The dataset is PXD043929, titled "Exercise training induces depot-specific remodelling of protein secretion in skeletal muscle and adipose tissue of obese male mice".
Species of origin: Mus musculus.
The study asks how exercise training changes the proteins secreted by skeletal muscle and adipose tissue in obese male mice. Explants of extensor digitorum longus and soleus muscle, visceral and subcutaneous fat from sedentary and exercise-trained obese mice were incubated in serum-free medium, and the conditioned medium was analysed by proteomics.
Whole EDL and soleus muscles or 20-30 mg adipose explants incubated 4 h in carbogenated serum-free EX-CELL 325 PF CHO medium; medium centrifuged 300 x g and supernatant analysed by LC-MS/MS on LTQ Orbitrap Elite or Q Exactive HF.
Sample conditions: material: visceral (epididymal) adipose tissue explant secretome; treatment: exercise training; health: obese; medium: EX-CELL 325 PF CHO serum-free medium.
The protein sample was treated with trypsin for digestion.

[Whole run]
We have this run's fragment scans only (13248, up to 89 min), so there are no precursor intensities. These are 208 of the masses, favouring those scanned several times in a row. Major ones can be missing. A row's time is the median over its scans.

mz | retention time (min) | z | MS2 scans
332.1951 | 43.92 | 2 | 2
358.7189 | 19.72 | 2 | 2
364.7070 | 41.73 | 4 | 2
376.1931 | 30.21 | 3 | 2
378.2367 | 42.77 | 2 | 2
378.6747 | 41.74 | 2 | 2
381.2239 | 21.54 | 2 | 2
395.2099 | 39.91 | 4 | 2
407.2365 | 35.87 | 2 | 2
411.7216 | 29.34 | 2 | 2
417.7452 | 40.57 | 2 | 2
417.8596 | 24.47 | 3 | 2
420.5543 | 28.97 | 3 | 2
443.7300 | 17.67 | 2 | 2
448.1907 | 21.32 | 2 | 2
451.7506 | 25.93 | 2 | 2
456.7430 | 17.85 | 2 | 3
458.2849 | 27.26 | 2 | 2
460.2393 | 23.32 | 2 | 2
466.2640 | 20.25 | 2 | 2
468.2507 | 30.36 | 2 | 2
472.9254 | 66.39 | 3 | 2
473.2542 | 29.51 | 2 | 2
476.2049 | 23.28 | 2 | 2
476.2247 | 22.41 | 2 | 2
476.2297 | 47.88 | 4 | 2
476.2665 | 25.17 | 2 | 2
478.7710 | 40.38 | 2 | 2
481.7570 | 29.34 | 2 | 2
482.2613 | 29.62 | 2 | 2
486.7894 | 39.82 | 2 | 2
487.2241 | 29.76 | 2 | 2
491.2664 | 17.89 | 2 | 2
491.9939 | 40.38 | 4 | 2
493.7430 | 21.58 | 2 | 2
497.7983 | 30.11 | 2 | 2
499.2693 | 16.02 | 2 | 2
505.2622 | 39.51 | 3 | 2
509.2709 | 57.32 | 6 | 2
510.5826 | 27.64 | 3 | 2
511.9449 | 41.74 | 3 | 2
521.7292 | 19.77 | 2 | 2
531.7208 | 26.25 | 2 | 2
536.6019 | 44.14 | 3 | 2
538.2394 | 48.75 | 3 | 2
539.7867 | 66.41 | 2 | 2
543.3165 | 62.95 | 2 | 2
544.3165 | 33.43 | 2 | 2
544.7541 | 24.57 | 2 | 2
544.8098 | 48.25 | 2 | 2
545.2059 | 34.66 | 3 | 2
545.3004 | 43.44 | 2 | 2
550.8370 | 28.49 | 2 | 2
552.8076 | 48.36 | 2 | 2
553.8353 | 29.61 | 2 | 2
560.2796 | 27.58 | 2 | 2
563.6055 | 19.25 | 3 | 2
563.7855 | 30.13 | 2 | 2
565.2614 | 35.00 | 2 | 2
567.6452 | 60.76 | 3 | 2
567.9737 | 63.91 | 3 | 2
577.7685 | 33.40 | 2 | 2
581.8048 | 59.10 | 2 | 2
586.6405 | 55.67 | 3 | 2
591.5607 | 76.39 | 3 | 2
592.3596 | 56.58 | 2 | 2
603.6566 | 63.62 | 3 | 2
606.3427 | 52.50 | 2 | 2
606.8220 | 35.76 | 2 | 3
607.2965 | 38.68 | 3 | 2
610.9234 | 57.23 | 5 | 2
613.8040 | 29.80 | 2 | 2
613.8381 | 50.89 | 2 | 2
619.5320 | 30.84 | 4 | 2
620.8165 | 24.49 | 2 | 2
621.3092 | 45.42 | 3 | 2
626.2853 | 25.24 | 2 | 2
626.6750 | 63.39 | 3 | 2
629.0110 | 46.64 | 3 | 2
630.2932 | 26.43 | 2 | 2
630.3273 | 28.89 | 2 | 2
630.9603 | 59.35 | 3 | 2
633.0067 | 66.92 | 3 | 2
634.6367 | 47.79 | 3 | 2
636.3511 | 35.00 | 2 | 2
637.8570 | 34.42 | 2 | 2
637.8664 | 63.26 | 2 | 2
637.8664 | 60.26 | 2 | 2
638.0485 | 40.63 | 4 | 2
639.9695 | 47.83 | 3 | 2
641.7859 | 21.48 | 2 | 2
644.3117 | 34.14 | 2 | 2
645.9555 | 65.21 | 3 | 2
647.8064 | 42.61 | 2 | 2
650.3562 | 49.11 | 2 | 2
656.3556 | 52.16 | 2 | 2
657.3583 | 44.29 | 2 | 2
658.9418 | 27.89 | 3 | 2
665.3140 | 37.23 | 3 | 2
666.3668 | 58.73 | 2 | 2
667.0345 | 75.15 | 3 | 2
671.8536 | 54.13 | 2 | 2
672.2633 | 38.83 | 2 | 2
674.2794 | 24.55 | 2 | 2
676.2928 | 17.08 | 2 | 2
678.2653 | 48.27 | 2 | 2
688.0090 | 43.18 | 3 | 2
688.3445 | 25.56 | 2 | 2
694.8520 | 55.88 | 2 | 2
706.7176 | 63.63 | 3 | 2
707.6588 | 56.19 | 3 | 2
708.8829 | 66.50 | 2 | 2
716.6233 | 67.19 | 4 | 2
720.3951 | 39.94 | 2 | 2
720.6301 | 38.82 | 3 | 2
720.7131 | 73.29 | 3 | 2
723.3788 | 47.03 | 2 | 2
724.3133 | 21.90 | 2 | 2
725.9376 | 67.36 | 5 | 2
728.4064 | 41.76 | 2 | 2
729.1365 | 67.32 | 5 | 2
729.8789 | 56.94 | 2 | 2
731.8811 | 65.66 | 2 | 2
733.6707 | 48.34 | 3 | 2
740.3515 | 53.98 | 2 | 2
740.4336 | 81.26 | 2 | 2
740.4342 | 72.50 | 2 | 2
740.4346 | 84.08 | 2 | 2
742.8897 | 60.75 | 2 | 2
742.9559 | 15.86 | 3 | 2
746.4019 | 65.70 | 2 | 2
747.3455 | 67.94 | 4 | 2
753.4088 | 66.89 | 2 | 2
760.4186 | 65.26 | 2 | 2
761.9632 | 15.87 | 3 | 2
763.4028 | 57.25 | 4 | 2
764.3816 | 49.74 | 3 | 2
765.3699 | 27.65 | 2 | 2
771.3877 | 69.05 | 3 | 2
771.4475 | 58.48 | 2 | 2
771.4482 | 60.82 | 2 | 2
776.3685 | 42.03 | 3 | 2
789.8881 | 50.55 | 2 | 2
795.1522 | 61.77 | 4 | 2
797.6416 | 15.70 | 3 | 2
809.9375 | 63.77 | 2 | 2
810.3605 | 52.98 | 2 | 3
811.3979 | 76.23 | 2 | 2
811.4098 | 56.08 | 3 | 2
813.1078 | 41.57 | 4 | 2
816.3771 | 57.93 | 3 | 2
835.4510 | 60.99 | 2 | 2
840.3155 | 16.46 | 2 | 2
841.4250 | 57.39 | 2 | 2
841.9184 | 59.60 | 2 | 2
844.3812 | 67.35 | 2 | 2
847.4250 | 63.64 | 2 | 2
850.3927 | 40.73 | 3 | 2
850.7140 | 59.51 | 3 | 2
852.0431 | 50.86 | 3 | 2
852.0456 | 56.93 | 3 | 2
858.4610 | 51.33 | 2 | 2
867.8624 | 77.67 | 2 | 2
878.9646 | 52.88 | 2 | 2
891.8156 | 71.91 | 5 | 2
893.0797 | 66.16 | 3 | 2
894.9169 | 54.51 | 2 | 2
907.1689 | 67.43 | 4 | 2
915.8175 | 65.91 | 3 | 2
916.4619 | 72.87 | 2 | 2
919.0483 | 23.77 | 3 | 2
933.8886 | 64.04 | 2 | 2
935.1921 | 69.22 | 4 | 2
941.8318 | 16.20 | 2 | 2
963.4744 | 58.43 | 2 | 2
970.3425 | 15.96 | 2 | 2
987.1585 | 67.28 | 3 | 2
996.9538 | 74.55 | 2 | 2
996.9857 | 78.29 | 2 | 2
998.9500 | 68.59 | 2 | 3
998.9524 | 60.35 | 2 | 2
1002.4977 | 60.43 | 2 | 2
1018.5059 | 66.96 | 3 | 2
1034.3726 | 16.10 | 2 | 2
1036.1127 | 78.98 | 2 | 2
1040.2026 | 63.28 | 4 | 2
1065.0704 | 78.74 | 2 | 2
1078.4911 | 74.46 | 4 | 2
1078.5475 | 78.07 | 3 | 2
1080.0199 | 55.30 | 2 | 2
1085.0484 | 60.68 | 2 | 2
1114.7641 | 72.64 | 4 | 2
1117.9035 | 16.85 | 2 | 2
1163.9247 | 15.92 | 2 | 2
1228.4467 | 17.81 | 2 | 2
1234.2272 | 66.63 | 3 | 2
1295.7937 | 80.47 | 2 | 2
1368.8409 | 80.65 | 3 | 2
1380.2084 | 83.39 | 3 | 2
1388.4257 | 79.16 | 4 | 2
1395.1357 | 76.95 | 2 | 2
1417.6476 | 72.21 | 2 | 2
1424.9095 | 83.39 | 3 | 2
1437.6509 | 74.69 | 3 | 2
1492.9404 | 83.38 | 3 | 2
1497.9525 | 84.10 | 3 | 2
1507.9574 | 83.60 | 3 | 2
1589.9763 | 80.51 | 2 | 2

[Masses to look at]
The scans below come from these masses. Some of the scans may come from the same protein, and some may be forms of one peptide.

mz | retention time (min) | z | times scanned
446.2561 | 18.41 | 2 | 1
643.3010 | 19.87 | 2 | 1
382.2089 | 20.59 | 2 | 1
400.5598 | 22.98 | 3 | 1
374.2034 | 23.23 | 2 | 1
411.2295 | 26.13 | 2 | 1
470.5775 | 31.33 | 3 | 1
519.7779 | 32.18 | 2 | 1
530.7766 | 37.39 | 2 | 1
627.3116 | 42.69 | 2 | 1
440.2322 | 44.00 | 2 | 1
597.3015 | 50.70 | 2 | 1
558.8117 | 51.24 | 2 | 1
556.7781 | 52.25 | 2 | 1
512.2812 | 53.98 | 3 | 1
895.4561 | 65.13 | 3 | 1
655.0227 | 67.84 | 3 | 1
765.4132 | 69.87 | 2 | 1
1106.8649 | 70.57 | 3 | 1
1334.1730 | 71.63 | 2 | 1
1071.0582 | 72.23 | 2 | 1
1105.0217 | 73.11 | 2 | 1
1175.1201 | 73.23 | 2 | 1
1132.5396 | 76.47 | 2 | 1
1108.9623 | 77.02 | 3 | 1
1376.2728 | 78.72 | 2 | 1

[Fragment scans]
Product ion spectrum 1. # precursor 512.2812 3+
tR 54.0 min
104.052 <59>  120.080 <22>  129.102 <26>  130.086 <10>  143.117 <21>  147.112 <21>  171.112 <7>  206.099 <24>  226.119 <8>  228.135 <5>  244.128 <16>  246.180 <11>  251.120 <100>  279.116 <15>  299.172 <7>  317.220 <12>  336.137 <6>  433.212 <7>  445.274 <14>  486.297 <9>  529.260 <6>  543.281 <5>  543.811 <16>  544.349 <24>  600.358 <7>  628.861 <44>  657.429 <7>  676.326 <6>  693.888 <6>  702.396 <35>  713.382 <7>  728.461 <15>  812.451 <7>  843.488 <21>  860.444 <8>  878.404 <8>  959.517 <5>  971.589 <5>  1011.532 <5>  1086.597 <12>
What each peak is:
  147.112 y1 +K
  246.180 y2 +V
  317.220 y3 +A
  445.274 y4 +Q
  544.349 y5 +V
  657.429 y6 +I
  728.461 y7 +A
  843.488 y8 +D
  971.589 y9 +K
  486.297 y9(2+)
  1086.597 y10 +D
  543.811 y10(2+)
  600.358 y11(2+) +I
  628.861 y12(2+) +G
  702.396 y13(2+) +F
  279.116 b2 +MF
  336.137 b3 +G
  878.404 b8
  129.102 y1-18
  130.086 y1-17
  693.888 y13-17(2+)
  251.120 a2
  143.117 int(GI-28)
  171.112 int(GI)
  228.135 int(VQ)
  244.128 int(DK)
  299.172 int(VQA)
  104.052 immonium M
  120.080 immonium F
Matches:
1. MFGIDKDAIVQAVK, probability 0.99
From: Transketolase (Tkt, P40142)

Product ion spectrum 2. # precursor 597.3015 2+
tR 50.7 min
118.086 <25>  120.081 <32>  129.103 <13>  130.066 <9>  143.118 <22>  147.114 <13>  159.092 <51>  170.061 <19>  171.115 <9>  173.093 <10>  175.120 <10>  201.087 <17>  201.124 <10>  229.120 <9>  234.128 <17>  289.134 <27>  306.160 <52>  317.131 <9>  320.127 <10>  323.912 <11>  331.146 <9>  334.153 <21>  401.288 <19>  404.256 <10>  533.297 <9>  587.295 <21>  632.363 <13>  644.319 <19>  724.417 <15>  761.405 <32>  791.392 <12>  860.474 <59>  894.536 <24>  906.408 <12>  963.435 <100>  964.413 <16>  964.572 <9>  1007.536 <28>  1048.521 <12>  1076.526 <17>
What each peak is:
  118.086 y1 +V
  289.134 b2 +KC(+57.02)
  587.295 b5 +GLQ
  644.319 b6 +G
  791.392 b7 +F
  906.408 b8 +D
  963.435 b9 +G
  1076.526 b10 +I
  1048.521 a10
  320.127 int(GFD)
  331.146 int(C(+57.02)GL)
  120.081 immonium F
Matches:
1. KC(+57.02)GLQGFDGIV, probability 0.99
From: Ketohexokinase (Khk, P97328)

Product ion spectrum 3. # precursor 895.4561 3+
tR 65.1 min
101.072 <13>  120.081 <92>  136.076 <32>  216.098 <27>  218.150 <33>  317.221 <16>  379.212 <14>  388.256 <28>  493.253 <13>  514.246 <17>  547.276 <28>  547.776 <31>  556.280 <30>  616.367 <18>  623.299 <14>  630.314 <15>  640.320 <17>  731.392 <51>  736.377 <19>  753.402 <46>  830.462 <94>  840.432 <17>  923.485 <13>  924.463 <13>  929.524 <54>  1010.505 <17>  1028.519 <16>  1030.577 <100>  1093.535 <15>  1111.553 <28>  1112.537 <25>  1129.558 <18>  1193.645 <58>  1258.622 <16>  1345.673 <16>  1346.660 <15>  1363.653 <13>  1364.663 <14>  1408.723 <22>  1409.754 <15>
What each peak is:
  218.150 y2 +AK
  317.221 y3 +V
  388.256 y4 +A
  616.367 y6 +DI
  731.392 y7 +D
  830.462 y8 +V
  929.524 y9 +V
  1030.577 y10 +T
  1193.645 y11 +Y
  1408.723 y13 +SQ
  379.212 b3 +QIH
  493.253 b4 +N
  640.320 b5 +F
  753.402 b6 +I
  840.432 b7 +S
  1028.519 b9 +TS
  1129.558 b10 +T
  1363.653 b12 +FS
  623.299 b5-17
  736.377 b6-17
  923.485 b8-18
  924.463 b8-17
  1010.505 b9-18
  1111.553 b10-18
  1112.537 b10-17
  556.280 b10-18(2+)
  1258.622 b11-18
  630.314 b11-17(2+)
  1345.673 b12-18
  1346.660 b12-17
  101.072 a1
  216.098 int(SQ)
  120.081 immonium F
  136.076 immonium Y
  1364.663 b12 M+1
Matches:
1. QIHNFISTSTFSQYTVVDDIAVAK, probability 0.99
From: Alcohol dehydrogenase 1 (Adh1, P00329)

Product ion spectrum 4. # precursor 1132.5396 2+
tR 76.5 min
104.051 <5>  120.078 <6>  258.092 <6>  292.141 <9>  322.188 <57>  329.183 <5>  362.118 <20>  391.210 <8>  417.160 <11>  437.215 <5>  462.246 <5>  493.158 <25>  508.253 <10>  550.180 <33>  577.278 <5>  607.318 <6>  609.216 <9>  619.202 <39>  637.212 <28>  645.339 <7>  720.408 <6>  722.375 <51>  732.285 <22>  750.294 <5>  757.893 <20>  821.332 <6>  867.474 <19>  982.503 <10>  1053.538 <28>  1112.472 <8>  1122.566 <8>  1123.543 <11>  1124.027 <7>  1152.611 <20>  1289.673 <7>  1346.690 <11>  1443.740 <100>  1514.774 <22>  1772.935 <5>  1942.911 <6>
What each peak is:
  322.188 y2 +FR
  437.215 y3 +D
  508.253 y4 +A
  607.318 y5 +V
  720.408 y6 +L
  867.474 y7 +F
  982.503 y8 +D
  1053.538 y9 +A
  1152.611 y10 +V
  1289.673 y11 +H
  645.339 y11(2+)
  1346.690 y12 +G
  1443.740 y13 +P
  722.375 y13(2+)
  1514.774 y14 +A
  757.893 y14(2+)
  362.118 b3 +C(+39.99)AF
  493.158 b4 +M
  550.180 b5 +G
  637.212 b6 +S
  750.294 b7 +L
  821.332 b8 +A
  1112.472 b11 +PGH
  619.202 b6-18
  732.285 b7-18
  609.216 a6
  1123.543 precursor-18(2+)
  1124.027 precursor-17(2+)
  292.141 int(PGH)
  329.183 int(GSLA)
  391.210 int(PGHV)
  462.246 int(PGHVA)
  577.278 int(PGHVAD)
  104.051 immonium M
Matches:
1. C(+39.99)AFMGSLAPGHVADFLVADFR, probability 0.70
2. something unlisted, probability 0.30
From: Ketohexokinase (Khk, P97328), if the peptide is right

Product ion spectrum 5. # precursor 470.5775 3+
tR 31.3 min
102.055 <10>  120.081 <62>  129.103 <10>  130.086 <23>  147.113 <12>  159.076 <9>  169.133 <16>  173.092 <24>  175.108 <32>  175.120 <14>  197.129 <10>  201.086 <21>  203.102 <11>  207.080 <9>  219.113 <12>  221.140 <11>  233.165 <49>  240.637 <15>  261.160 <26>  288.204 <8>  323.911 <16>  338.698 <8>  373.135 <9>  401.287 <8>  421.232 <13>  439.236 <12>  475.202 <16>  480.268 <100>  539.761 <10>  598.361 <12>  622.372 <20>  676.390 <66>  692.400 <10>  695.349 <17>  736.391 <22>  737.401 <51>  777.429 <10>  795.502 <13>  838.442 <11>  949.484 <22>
What each peak is:
  175.120 y1 +R
  480.268 y4 +PHA
  240.637 y4(2+)
  676.390 y6 +PV
  338.698 y6(2+)
  777.429 y7 +T
  949.484 y9 +GD
  539.761 y10(2+) +E
  261.160 b2 +LF
  233.165 a2
  169.133 int(PV-28)
  173.092 int(AE-28)
  197.129 int(PV)
  201.086 int(AE)
  219.113 int(FA)
  373.135 int(AEGD)
  102.055 immonium E
  120.081 immonium F
Matches:
1. LFAEGDTPVPHAR, probability 0.99
From: Nicotinate-nucleotide pyrophosphorylase [carboxylating] (Qprt, Q91X91)

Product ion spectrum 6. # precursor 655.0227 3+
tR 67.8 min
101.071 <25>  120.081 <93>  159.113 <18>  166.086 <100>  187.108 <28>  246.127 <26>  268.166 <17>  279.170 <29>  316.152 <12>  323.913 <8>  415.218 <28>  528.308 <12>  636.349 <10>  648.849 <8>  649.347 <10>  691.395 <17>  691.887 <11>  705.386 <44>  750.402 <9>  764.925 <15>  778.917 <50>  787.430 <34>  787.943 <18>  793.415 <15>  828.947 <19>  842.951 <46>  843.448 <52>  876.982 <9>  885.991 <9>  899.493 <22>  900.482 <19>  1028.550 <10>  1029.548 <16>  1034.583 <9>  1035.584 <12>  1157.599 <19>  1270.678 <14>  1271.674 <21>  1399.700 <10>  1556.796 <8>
What each peak is:
  166.086 y1 +F
  279.170 y2 +L
  187.108 b2 +VS
  415.218 b4 +VE
  528.308 b5 +I
  648.849 b11(2+)
  705.386 b12(2+) +L
  778.917 b13(2+) +F
  842.951 b14(2+) +Q
  899.493 b15(2+) +L
  268.166 b3-18
  159.113 a2
  649.347 precursor-17(3+)
  316.152 int(SVE)
  101.071 immonium Q
  120.081 immonium F
  843.448 b14(2+) M+1
Matches:
1. VSVEIEKPREELFQLF, probability 0.99
From: Ketohexokinase (Khk, P97328)

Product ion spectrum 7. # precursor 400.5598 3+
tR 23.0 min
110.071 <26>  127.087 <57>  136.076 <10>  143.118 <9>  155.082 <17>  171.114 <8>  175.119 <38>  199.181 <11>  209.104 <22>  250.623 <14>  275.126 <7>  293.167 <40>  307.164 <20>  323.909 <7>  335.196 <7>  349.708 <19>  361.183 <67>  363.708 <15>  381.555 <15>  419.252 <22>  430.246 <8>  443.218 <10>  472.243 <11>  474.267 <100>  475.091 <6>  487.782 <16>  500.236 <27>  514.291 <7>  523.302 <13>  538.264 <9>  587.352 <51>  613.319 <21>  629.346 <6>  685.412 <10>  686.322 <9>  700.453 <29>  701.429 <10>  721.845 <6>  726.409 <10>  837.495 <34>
What each peak is:
  175.119 y1 +R
  361.183 y3 +GE
  474.267 y4 +L
  587.352 y5 +L
  837.495 y7 +HL
  419.252 y7(2+)
  487.782 y8(2+) +H
  523.302 y9(2+) +A
  381.555 y10(3+) +P
  155.082 b2 +GP
  500.236 b5 +AHH
  250.623 b5(2+)
  613.319 b6 +L
  307.164 b6(2+)
  726.409 b7 +L
  363.708 b7(2+)
  514.291 y9-18(2+)
  127.087 a2
  472.243 a5
  143.118 int(LG-28)
  171.114 int(LG)
  209.104 int(AH)
  275.126 int(HH)
  443.218 int(PAHH)
  110.071 immonium H
Matches:
1. GPAHHLLLGER, probability 0.99
From: Nicotinate-nucleotide pyrophosphorylase [carboxylating] (Qprt, Q91X91)

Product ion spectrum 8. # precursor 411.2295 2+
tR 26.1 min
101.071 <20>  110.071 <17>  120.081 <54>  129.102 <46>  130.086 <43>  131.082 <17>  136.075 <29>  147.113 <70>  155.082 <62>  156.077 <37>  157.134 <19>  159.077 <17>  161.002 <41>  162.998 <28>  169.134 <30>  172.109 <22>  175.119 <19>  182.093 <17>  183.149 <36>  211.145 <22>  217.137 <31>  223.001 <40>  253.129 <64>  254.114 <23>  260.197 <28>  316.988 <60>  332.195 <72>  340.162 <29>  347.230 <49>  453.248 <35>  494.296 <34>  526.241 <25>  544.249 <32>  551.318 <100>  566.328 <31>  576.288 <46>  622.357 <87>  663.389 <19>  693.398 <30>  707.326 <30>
What each peak is:
  147.113 y1 +K
  260.197 y2 +L
  347.230 y3 +S
  494.296 y4 +F
  551.318 y5 +G
  622.357 y6 +A
  693.398 y7 +A
  129.102 y1-18
  130.086 y1-17
  182.093 b2-18
  253.129 b3-18
  254.114 b3-17
  544.249 b6-18
  101.071 a1
  172.109 a2
  120.081 immonium F
Matches:
1. QAAGFSLK, probability 0.99
From: Nicotinate-nucleotide pyrophosphorylase [carboxylating] (Qprt, Q91X91)

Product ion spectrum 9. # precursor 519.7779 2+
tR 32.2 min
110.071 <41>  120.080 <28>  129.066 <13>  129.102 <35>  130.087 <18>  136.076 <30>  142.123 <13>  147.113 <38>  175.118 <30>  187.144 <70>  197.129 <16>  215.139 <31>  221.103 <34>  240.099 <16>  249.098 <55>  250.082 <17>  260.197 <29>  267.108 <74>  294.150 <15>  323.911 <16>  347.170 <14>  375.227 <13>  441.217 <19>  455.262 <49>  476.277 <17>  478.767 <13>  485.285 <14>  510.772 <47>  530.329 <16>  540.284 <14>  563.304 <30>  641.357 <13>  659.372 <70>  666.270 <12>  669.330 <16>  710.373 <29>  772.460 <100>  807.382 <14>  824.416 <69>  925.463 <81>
What each peak is:
  147.113 y1 +K
  260.197 y2 +I
  375.227 y3 +D
  476.277 y4 +T
  563.304 y5 +S
  710.373 y6 +F
  824.416 y7 +N
  925.463 y8 +T
  215.139 b2 +IT
  129.102 y1-18
  130.087 y1-17
  807.382 y7-17
  197.129 b2-18
  187.144 a2
  510.772 precursor-18(2+)
  120.080 immonium F
Matches:
1. ITNFSTDIK, probability 0.99
From: Plastin-2 (Lcp1, Q61233)

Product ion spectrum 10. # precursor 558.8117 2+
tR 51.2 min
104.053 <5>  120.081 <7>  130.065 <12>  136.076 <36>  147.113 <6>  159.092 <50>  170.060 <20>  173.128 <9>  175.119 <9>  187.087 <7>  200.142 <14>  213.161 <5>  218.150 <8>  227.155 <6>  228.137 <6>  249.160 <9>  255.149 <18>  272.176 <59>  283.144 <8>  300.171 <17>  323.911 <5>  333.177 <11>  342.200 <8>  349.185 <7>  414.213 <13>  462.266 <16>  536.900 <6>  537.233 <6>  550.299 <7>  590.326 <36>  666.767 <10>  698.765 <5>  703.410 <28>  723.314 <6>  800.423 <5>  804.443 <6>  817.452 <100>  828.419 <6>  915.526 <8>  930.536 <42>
What each peak is:
  175.119 y1 +R
  349.185 y3 +SS
  462.266 y4 +L
  590.326 y5 +Q
  703.410 y6 +I
  817.452 y7 +N
  930.536 y8 +L
  300.171 b2 +WL
  414.213 b3 +N
  800.423 y7-17
  272.176 a2
  550.299 precursor-17(2+)
  159.092 immonium W
Matches:
1. WLNIQLSSR, probability 0.99
From: Carboxypeptidase N subunit 2 (Cpn2, Q9DBB9)

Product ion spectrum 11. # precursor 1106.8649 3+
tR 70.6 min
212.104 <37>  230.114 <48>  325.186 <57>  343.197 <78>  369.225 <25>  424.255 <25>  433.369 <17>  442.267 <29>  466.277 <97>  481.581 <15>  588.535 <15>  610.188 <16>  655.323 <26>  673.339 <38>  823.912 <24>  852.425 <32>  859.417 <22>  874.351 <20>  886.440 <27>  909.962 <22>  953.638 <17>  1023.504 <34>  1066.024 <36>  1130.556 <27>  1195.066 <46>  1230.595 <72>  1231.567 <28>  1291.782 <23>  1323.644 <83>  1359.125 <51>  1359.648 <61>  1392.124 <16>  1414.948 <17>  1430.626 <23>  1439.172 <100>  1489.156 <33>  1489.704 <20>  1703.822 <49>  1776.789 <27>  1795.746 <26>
What each peak is:
  369.225 y3 +PPR
  466.277 y4 +P
  886.440 y8
  1023.504 y9 +H
  823.912 y15(2+)
  1703.822 y16 +G
  852.425 y16(2+)
  1066.024 y21(2+)
  1130.556 y22(2+) +E
  1195.066 y23(2+) +E
  1230.595 y24(2+) +A
  1323.644 y25(2+) +W
  1439.172 y27(2+) +C(+57.02)A
  230.114 b3 +GAT
  343.197 b4 +L
  442.267 b5 +V
  673.339 b7 +C(+57.02)A
  859.417 b8 +W
  212.104 b3-18
  325.186 b4-18
  424.255 b5-18
  655.323 b7-18
Matches:
1. GATLVC(+57.02)AWAEEGADALGPDGQLLHSDAFPPPR, probability 0.90
From: Ketohexokinase (Khk, P97328)

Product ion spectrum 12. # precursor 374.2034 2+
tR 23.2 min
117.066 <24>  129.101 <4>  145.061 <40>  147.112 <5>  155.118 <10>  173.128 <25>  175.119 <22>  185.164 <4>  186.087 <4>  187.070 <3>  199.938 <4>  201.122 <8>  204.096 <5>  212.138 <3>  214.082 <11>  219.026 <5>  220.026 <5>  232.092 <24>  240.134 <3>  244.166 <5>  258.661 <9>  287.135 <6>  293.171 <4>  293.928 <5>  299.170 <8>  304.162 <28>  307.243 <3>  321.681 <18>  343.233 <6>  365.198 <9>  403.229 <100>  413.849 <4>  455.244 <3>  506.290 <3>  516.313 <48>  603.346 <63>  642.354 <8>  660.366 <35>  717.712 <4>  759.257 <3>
What each peak is:
  175.119 y1 +R
  403.229 y3 +LD
  516.313 y4 +I
  258.661 y4(2+)
  603.346 y5 +S
  145.061 b2 +GS
  232.092 b3 +S
  293.171 y5-18(2+)
  214.082 b3-18
  117.066 a2
  204.096 a3
  365.198 precursor-18(2+)
  173.128 int(SI-28)
  201.122 int(SI)
Matches:
1. GSSILDR, probability 0.80
2. something unlisted, probability 0.20
From: COP9 signalosome complex subunit 4 (Cops4, O88544) (or a close relative), if the peptide is right

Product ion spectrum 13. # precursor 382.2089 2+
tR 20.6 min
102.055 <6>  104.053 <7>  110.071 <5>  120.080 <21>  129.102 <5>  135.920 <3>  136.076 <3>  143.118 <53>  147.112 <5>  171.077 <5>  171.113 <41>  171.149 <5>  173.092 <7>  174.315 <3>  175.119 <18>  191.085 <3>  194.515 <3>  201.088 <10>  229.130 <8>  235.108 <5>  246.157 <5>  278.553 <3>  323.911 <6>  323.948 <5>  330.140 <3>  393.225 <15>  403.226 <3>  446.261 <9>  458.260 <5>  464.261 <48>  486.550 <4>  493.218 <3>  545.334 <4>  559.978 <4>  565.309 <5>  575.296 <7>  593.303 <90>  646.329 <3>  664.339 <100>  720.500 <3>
What each peak is:
  175.119 y1 +R
  246.157 y2 +A
  393.225 y3 +F
  464.261 y4 +A
  593.303 y5 +E
  664.339 y6 +A
  171.113 b2 +VA
  229.130 y2-17
  575.296 y5-18
  646.329 y6-18
  143.118 a2
  173.092 int(AE-28)
  201.088 int(AE)
  102.055 immonium E
  120.080 immonium F
Matches:
1. VAEAFAR, probability 0.99
From: Glycerol-3-phosphate dehydrogenase [NAD(+)], cytoplasmic (Gpd1, P13707) (or a close relative)

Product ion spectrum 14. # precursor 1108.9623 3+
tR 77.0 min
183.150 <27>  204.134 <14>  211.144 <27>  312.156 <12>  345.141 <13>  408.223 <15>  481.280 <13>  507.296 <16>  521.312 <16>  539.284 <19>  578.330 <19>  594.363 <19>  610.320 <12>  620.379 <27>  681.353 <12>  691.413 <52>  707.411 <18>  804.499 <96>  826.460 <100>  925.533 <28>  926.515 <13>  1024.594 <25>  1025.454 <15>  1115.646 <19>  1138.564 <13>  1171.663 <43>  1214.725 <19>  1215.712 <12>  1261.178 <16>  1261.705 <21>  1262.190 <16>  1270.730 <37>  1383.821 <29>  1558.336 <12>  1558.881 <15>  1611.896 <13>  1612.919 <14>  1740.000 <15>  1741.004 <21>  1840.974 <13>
What each peak is:
  204.134 y2 +GK
  826.460 y7
  925.533 y8 +V
  1024.594 y9 +V
  1171.663 y10 +F
  1270.730 y11 +V
  1383.821 y12 +L
  1740.000 y16
  1261.178 y24(2+)
  211.144 b2 +LP
  521.312 b5 +PNV
  620.379 b6 +V
  691.413 b7 +A
  804.499 b8 +I
  1115.646 b11 +PDV
  1214.725 b12 +V
  183.150 a2
  312.156 int(PDV)
  345.141 int(TGAD)
  408.223 int(PPNV)
  481.280 int(PNVVA)
  507.296 int(PPNVV)
  539.284 int(PDVVQ)
  578.330 int(PPNVVA)
  594.363 int(PNVVAI)
  610.320 int(PDVVQA)
  1741.004 y16 M+1
Matches:
1. LPPNVVAIPDVVQAATGADILVFVVPHQFIGK, probability 0.99
From: Glycerol-3-phosphate dehydrogenase [NAD(+)], cytoplasmic (Gpd1, P13707)

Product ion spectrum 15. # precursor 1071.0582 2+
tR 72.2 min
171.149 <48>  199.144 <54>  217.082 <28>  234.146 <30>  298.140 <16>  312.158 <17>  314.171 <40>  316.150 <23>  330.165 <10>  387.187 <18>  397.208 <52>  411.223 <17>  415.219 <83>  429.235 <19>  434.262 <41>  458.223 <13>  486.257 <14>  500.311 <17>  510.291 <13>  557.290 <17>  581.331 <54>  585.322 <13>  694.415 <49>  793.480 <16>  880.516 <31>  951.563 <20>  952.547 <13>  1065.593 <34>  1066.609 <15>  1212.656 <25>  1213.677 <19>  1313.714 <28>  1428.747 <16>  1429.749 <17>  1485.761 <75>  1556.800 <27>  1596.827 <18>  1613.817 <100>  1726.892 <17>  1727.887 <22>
What each peak is:
  234.146 y2 +SK
  434.262 y4 +SL
  581.331 y5 +F
  694.415 y6 +I
  793.480 y7 +V
  880.516 y8 +S
  1065.593 y10 +NA
  1212.656 y11 +F
  1313.714 y12 +T
  1428.747 y13 +D
  1485.761 y14 +G
  1556.800 y15 +A
  1613.817 y16 +G
  1726.892 y17 +L
  199.144 b2 +VV
  314.171 b3 +D
  415.219 b4 +T
  585.322 b6 +LG
  397.208 b4-18
  510.291 b5-18
  171.149 a2
  217.082 int(DT)
  298.140 int(VDT-18)
  312.158 int(DTL-18)
  316.150 int(VDT)
  330.165 int(DTL)
  387.187 int(DTLG)
  429.235 int(VDTL)
  1429.749 y13 M+1
  1727.887 y17 M+1
Matches:
1. VVDTLGAGDTFNASVIFSLSK, probability 0.99
From: Ketohexokinase (Khk, P97328)

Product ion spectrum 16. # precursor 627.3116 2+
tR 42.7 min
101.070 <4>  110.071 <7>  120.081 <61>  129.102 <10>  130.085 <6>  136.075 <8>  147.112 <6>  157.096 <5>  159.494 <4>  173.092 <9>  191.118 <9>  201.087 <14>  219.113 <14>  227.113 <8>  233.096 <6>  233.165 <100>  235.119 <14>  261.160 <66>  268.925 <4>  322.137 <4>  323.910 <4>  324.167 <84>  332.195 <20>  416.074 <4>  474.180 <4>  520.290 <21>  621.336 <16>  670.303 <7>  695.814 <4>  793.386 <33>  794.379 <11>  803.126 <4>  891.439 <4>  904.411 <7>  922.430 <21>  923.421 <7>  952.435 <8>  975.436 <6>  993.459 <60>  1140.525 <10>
Compared with scan 5, the neutral mass is about 156.10 Da lighter. The peaks in common include scan 5's b2. Moved by the same mass: scan 5's y4 to 324.167 (y3 here), y6 to 520.290 (y5 here), y7 to 621.336 (y6 here), y9 to 793.386 (y8 here).
What each peak is:
  227.113 y2 +HA
  324.167 y3 +P
  520.290 y5 +PV
  621.336 y6 +T
  793.386 y8 +GD
  922.430 y9 +E
  993.459 y10 +A
  1140.525 y11 +F
  261.160 b2 +LF
  332.195 b3 +A
  904.411 y9-18
  975.436 y10-18
  233.165 a2
  173.092 int(AE-28)
  191.118 int(FA-28)
  201.087 int(AE)
  219.113 int(FA)
  235.119 int(PH)
  110.071 immonium H
  120.081 immonium F
Matches:
1. LFAEGDTPVPHA, probability 0.99
From: Nicotinate-nucleotide pyrophosphorylase [carboxylating] (Qprt, Q91X91)

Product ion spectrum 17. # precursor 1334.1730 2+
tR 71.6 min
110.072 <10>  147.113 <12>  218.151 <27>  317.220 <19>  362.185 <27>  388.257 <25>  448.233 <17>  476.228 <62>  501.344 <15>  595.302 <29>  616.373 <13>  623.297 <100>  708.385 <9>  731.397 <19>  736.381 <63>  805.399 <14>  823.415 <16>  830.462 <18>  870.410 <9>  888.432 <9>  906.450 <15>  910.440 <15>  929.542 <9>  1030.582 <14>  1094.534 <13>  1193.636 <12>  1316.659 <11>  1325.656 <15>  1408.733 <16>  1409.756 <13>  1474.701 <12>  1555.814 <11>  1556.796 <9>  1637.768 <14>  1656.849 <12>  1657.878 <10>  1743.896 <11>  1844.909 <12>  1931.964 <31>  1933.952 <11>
Against scan 3, this peptide measures about 17.02 Da lighter. The peaks in common include scan 3's y4, y6, y7, y8, y9, y10, y11 and y13. Moved by the same mass: that scan's b4 to 476.228, b5 to 623.297, b6 to 736.381, b7 to 823.415.
What each peak is:
  147.113 y1 +K
  218.151 y2 +A
  317.220 y3 +V
  388.257 y4 +A
  501.344 y5 +I
  616.373 y6 +D
  731.397 y7 +D
  830.462 y8 +V
  929.542 y9 +V
  1030.582 y10 +T
  1193.636 y11 +Y
  1408.733 y13 +SQ
  1555.814 y14 +F
  1656.849 y15 +T
  1743.896 y16 +S
  1931.964 y18 +ST
  362.185 b3 +(-17.03)-QIH
  476.228 b4 +N
  623.297 b5 +F
  736.381 b6 +I
  823.415 b7 +S
  1474.701 b13
  1637.768 b14 +Y
  805.399 b7-18
  906.450 b8-18
  1094.534 b10-18
  910.440 b16-18(2+)
  448.233 a4
  595.302 a5
  708.385 a6
  1325.656 precursor-17(2+)
  110.072 immonium H
Matches:
1. (-17.03)-QIHNFISTSTFSQYTVVDDIAVAK, probability 0.99
From: Alcohol dehydrogenase 1 (Adh1, P00329)

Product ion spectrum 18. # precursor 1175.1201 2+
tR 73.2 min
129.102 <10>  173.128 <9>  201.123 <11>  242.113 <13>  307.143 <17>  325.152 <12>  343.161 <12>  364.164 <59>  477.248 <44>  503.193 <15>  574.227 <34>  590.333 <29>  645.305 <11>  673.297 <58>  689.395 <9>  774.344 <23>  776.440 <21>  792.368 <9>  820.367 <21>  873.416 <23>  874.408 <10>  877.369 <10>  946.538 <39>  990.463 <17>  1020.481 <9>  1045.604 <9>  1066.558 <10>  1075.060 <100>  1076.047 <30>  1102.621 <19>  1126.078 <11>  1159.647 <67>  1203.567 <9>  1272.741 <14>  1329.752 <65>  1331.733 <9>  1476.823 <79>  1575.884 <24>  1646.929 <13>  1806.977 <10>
What each peak is:
  307.143 y2 +C(+57.02)K
  364.164 y3 +G
  477.248 y4 +I
  590.333 y5 +I
  689.395 y6 +V
  776.440 y7 +S
  946.538 y9 +GL
  1045.604 y10 +V
  1102.621 y11 +G
  1159.647 y12 +G
  1272.741 y13 +L
  1329.752 y14 +G
  1476.823 y15 +F
  1575.884 y16 +V
  1646.929 y17 +A
  1806.977 y18 +C(+57.02)
  1075.060 y22(2+)
  201.123 b2 +VT
  774.344 b8
  873.416 b9 +V
  1020.481 b10 +F
  129.102 y1-18
  1066.558 y22-17(2+)
  173.128 a2
  242.113 int(PGS)
  343.161 int(TPGS)
  503.193 int(PGSTC(+57.02))
  574.227 int(PGSTC(+57.02)A)
Matches:
1. VTPGSTC(+57.02)AVFGLGGVGLSVIIGC(+57.02)K, probability 0.99
From: Alcohol dehydrogenase 1 (Adh1, P00329)

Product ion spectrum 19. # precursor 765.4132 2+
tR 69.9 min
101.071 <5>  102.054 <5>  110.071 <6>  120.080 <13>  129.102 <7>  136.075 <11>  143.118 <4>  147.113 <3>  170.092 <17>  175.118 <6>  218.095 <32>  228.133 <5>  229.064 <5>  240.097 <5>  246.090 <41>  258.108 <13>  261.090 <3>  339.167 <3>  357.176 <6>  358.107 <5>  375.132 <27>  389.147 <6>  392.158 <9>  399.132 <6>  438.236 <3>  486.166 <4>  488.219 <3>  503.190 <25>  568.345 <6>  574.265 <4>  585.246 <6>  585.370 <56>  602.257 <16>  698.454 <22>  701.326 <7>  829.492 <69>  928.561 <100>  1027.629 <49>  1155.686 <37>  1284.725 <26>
What each peak is:
  175.118 y1 +R
  585.370 y5
  698.454 y6 +I
  829.492 y7 +M
  928.561 y8 +V
  1027.629 y9 +V
  1155.686 y10 +Q
  1284.725 y11 +E
  246.090 b2 +NM
  375.132 b3 +E
  503.190 b4 +Q
  602.257 b5 +V
  701.326 b6 +V
  568.345 y5-17
  229.064 b2-17
  358.107 b3-17
  486.166 b4-17
  218.095 a2
  574.265 a5
  228.133 int(QV)
  240.097 int(EQ-18)
  258.108 int(EQ)
  261.090 int(ME)
  339.167 int(EQV-18)
  357.176 int(EQV)
  389.147 int(MEQ)
  488.219 int(MEQV)
  101.071 immonium Q
  102.054 immonium E
Matches:
1. NMEQVVMIPSLLR, probability 0.99
From: Thyroid hormone-inducible hepatic protein (Thrsp, Q62264)

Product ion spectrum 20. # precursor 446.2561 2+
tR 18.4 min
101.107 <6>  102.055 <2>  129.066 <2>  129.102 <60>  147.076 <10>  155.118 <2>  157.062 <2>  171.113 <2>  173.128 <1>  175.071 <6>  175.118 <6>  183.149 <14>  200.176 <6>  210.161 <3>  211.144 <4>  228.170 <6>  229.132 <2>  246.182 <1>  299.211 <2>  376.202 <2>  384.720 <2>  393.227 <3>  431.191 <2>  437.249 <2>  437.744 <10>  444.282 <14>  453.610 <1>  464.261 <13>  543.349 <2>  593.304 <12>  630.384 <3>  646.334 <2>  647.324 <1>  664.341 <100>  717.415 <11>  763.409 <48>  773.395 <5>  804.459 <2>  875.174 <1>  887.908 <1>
Against scan 13, this peptide measures about 128.09 Da heavier. The peaks in common include that scan's y1, y3, y4, y5 and y6. Shifted by that mass: scan 13's b2 to 299.211 (b3 here).
What each peak is:
  175.118 y1 +R
  393.227 y3 +FA
  464.261 y4 +A
  593.304 y5 +E
  664.341 y6 +A
  763.409 y7 +V
  228.170 b2 +KV
  299.211 b3 +A
  229.132 y2-17
  376.202 y3-17
  646.334 y6-18
  210.161 b2-18
  211.144 b2-17
  101.107 a1
  200.176 a2
  437.249 precursor-18(2+)
  437.744 precursor-17(2+)
  171.113 int(VA)
  102.055 immonium E
Matches:
1. KVAEAFAR, probability 0.99
From: Glycerol-3-phosphate dehydrogenase [NAD(+)], cytoplasmic (Gpd1, P13707)

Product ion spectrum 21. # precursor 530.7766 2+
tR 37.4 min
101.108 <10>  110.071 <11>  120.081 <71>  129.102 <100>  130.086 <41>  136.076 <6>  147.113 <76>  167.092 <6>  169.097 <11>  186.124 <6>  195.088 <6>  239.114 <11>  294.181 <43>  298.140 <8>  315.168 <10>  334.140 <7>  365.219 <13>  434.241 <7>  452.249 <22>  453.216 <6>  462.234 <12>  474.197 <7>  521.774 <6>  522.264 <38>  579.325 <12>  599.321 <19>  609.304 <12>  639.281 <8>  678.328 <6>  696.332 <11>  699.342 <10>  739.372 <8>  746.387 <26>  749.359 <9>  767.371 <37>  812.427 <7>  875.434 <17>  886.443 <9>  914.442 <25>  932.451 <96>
What each peak is:
  147.113 y1 +K
  294.181 y2 +F
  365.219 y3 +A
  452.249 y4 +S
  599.321 y5 +F
  746.387 y6 +F
  875.434 y7 +E
  932.451 y8 +G
  186.124 b2 +KG
  315.168 b3 +E
  462.234 b4 +F
  609.304 b5 +F
  696.332 b6 +S
  767.371 b7 +A
  914.442 b8 +F
  129.102 y1-18
  130.086 y1-17
  434.241 y4-18
  169.097 b2-17
  298.140 b3-17
  678.328 b6-18
  749.359 b7-18
  101.108 a1
  886.443 a8
  521.774 precursor-18(2+)
  522.264 precursor-17(2+)
  334.140 int(GEF)
  453.216 int(FFSA)
  120.081 immonium F
Matches:
1. KGEFFSAFK, probability 0.99
From: Xanthine dehydrogenase/oxidase (Xdh, Q00519)

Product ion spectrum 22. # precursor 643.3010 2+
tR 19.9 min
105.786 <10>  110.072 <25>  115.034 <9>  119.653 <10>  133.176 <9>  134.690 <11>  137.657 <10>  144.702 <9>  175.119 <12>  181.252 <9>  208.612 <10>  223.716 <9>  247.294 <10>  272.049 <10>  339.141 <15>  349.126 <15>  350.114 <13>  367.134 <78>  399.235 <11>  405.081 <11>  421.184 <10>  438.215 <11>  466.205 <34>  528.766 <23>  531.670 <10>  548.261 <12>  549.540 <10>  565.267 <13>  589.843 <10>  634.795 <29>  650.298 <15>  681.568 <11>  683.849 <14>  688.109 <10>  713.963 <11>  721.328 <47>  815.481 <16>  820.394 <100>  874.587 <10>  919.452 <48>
What each peak is:
  175.119 y1 +R
  650.298 y6
  721.328 y7 +A
  820.394 y8 +V
  919.452 y9 +V
  528.766 y10(2+) +H
  367.134 b3 +DNH
  466.205 b4 +V
  565.267 b5 +V
  349.126 b3-18
  350.114 b3-17
  339.141 a3
  634.795 precursor-17(2+)
  110.072 immonium H
Matches:
1. DNHVVAAGSMER, probability 0.99
From: Nicotinate-nucleotide pyrophosphorylase [carboxylating] (Qprt, Q91X91)

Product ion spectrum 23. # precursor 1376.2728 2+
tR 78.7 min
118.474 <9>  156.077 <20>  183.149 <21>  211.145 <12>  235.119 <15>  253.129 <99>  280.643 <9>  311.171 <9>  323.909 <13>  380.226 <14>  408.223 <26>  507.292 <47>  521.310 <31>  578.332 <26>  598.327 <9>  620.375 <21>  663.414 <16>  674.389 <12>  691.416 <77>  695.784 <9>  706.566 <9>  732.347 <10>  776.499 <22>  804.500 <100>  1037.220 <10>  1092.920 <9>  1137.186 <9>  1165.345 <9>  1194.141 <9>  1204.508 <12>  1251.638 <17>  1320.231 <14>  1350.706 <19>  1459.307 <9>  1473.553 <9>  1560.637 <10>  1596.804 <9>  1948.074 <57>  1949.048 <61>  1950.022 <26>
Compared with scan 14, the neutral mass is about 573.33 Da lighter. Shared peaks include that scan's b2, b5, b6, b7 and b8. Moved by the same mass: scan 14's y7 to 253.129 (y2 here), y10 to 598.327 (y5 here).
What each peak is:
  156.077 y1 +H
  253.129 y2 +P
  598.327 y5 +FVV
  1948.074 y19
  211.145 b2 +LP
  521.310 b5 +PNV
  620.375 b6 +V
  691.416 b7 +A
  804.500 b8 +I
  235.119 y2-18
  674.389 b7-17
  183.149 a2
  776.499 a8
  311.171 int(PNV)
  408.223 int(PPNV)
  507.292 int(PPNVV)
  578.332 int(PPNVVA)
Matches:
1. LPPNVVAIPDVVQAATGADILVFVVPH, probability 0.90
From: Glycerol-3-phosphate dehydrogenase [NAD(+)], cytoplasmic (Gpd1, P13707)

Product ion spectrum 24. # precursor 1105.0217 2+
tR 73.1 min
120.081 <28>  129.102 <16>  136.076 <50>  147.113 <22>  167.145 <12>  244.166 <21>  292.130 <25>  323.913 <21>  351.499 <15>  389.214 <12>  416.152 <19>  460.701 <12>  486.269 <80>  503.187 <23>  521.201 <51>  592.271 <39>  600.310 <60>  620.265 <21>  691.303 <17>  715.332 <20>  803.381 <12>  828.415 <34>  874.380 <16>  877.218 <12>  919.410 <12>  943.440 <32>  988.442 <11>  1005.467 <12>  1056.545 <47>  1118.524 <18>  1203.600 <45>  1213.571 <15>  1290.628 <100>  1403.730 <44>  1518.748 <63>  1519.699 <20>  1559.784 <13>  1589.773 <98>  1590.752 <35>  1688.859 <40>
What each peak is:
  147.113 y1 +K
  389.214 y4 +AGN
  486.269 y5 +P
  600.310 y6 +N
  715.332 y7 +D
  828.415 y8 +L
  943.440 y9 +D
  1056.545 y10 +L
  1203.600 y11 +F
  1290.628 y12 +S
  1403.730 y13 +L
  1518.748 y14 +D
  1589.773 y15 +A
  1688.859 y16 +V
  521.201 b6
  620.265 b7 +V
  691.303 b8 +A
  919.410 b10 +DL
  129.102 y1-18
  503.187 b6-18
  988.442 b11-18
  592.271 a7
  292.130 int(SGF)
  120.081 immonium F
Matches:
1. GGDSGFVADLSFLDLDNPAGNK, probability 0.99
From: Complement component C7 (C7, D3YXF5)

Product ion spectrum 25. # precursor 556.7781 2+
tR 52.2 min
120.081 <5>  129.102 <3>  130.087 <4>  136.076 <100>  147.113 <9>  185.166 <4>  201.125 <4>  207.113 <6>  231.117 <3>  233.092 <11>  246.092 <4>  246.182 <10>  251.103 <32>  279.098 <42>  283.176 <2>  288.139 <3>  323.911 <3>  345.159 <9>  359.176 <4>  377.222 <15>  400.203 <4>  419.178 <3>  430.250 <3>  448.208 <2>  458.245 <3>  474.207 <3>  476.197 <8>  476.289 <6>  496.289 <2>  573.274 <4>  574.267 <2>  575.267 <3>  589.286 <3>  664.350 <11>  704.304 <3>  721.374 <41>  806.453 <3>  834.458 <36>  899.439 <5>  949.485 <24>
What each peak is:
  147.113 y1 +K
  246.182 y2 +V
  377.222 y3 +M
  476.289 y4 +V
  664.350 y6 +GM
  721.374 y7 +G
  834.458 y8 +L
  949.485 y9 +D
  279.098 b2 +YD
  129.102 y1-18
  130.087 y1-17
  251.103 a2
  231.117 int(MV)
  246.092 int(GGM)
  288.139 int(GMV)
  345.159 int(GGMV)
  359.176 int(LGGM)
  419.178 int(GMVM)
  136.076 immonium Y
Matches:
1. YDLGGMVMVK, probability 0.99
From: Nicotinate-nucleotide pyrophosphorylase [carboxylating] (Qprt, Q91X91)

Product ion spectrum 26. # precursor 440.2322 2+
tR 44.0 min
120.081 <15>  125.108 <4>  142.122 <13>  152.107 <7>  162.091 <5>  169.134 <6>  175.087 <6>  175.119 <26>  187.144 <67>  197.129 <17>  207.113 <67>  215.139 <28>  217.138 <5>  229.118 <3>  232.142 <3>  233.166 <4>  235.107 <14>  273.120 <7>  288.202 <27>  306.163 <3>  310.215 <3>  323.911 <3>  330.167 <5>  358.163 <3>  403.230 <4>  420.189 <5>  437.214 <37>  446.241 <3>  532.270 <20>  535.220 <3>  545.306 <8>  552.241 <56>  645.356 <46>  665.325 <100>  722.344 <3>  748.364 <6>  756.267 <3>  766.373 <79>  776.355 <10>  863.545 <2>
What each peak is:
  175.119 y1 +R
  437.214 y3 +FD
  552.241 y4 +D
  665.325 y5 +L
  766.373 y6 +T
  215.139 b2 +LT
  273.120 y2-17
  420.189 y3-17
  535.220 y4-17
  748.364 y6-18
  197.129 b2-18
  310.215 b3-18
  187.144 a2
  229.118 int(LD)
  330.167 int(TLD)
  120.081 immonium F
Matches:
1. LTLDFDR, probability 0.99
From: Carboxypeptidase N subunit 2 (Cpn2, Q9DBB9)

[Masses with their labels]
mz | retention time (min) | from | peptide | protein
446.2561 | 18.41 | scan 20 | KVAEAFAR | Gpd1
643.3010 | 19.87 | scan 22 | DNHVVAAGSMER | Qprt
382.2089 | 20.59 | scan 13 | VAEAFAR | Gpd1 (or a close relative)
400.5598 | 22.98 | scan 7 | GPAHHLLLGER | Qprt
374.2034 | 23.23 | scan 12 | GSSILDR (uncertain) | Cops4 (or a close relative), if the peptide is right
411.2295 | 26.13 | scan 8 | QAAGFSLK | Qprt
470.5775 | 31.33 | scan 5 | LFAEGDTPVPHAR | Qprt
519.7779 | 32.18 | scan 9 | ITNFSTDIK | Lcp1
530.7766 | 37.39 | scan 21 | KGEFFSAFK | Xdh
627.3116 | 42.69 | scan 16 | LFAEGDTPVPHA | Qprt
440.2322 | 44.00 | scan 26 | LTLDFDR | Cpn2
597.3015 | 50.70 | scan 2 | KC(+57.02)GLQGFDGIV | Khk
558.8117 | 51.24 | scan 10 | WLNIQLSSR | Cpn2
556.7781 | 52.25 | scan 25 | YDLGGMVMVK | Qprt
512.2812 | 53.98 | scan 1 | MFGIDKDAIVQAVK | Tkt
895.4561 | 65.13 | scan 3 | QIHNFISTSTFSQYTVVDDIAVAK | Adh1
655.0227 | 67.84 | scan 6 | VSVEIEKPREELFQLF | Khk
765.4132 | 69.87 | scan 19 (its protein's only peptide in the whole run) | NMEQVVMIPSLLR | Thrsp (rests on one peptide)
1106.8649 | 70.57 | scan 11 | GATLVC(+57.02)AWAEEGADALGPDGQLLHSDAFPPPR | Khk
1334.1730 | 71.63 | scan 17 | (-17.03)-QIHNFISTSTFSQYTVVDDIAVAK | Adh1
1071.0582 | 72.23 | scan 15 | VVDTLGAGDTFNASVIFSLSK | Khk
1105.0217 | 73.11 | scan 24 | GGDSGFVADLSFLDLDNPAGNK | C7
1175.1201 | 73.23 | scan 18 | VTPGSTC(+57.02)AVFGLGGVGLSVIIGC(+57.02)K | Adh1
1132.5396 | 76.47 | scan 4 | C(+39.99)AFMGSLAPGHVADFLVADFR (uncertain) | Khk, if the peptide is right
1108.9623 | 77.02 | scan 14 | LPPNVVAIPDVVQAATGADILVFVVPHQFIGK | Gpd1
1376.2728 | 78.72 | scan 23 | LPPNVVAIPDVVQAATGADILVFVVPH | Gpd1

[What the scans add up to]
- Scans 2, 6, 11 and 15: 4 peptides of Ketohexokinase (Khk, P97328). These scans cover residues 168-183, 218-270 and 288-298 of its 298 residues. Scan 4 may belong here too.
- Scans 3, 17 and 18: 2 peptides of Alcohol dehydrogenase 1 (Adh1, P00329). These scans cover residues 137-160 and 190-213 of its 375 residues.
- Scans 5, 7, 8, 16, 22 and 25: 6 peptides of Nicotinate-nucleotide pyrophosphorylase [carboxylating] (Qprt, Q91X91). These scans cover residues 92-102, 162-183, 190-197 and 285-297 of its 299 residues.
- Scans 10 and 26: 2 peptides of Carboxypeptidase N subunit 2 (Cpn2, Q9DBB9). These scans cover residues 126-132 and 501-509 of its 547 residues.
- Scans 13, 14, 20 and 23: 4 peptides of Glycerol-3-phosphate dehydrogenase [NAD(+)], cytoplasmic (Gpd1, P13707). These scans cover residues 69-100 and 272-279 of its 349 residues. 1 of the peptides could also come from a close relative.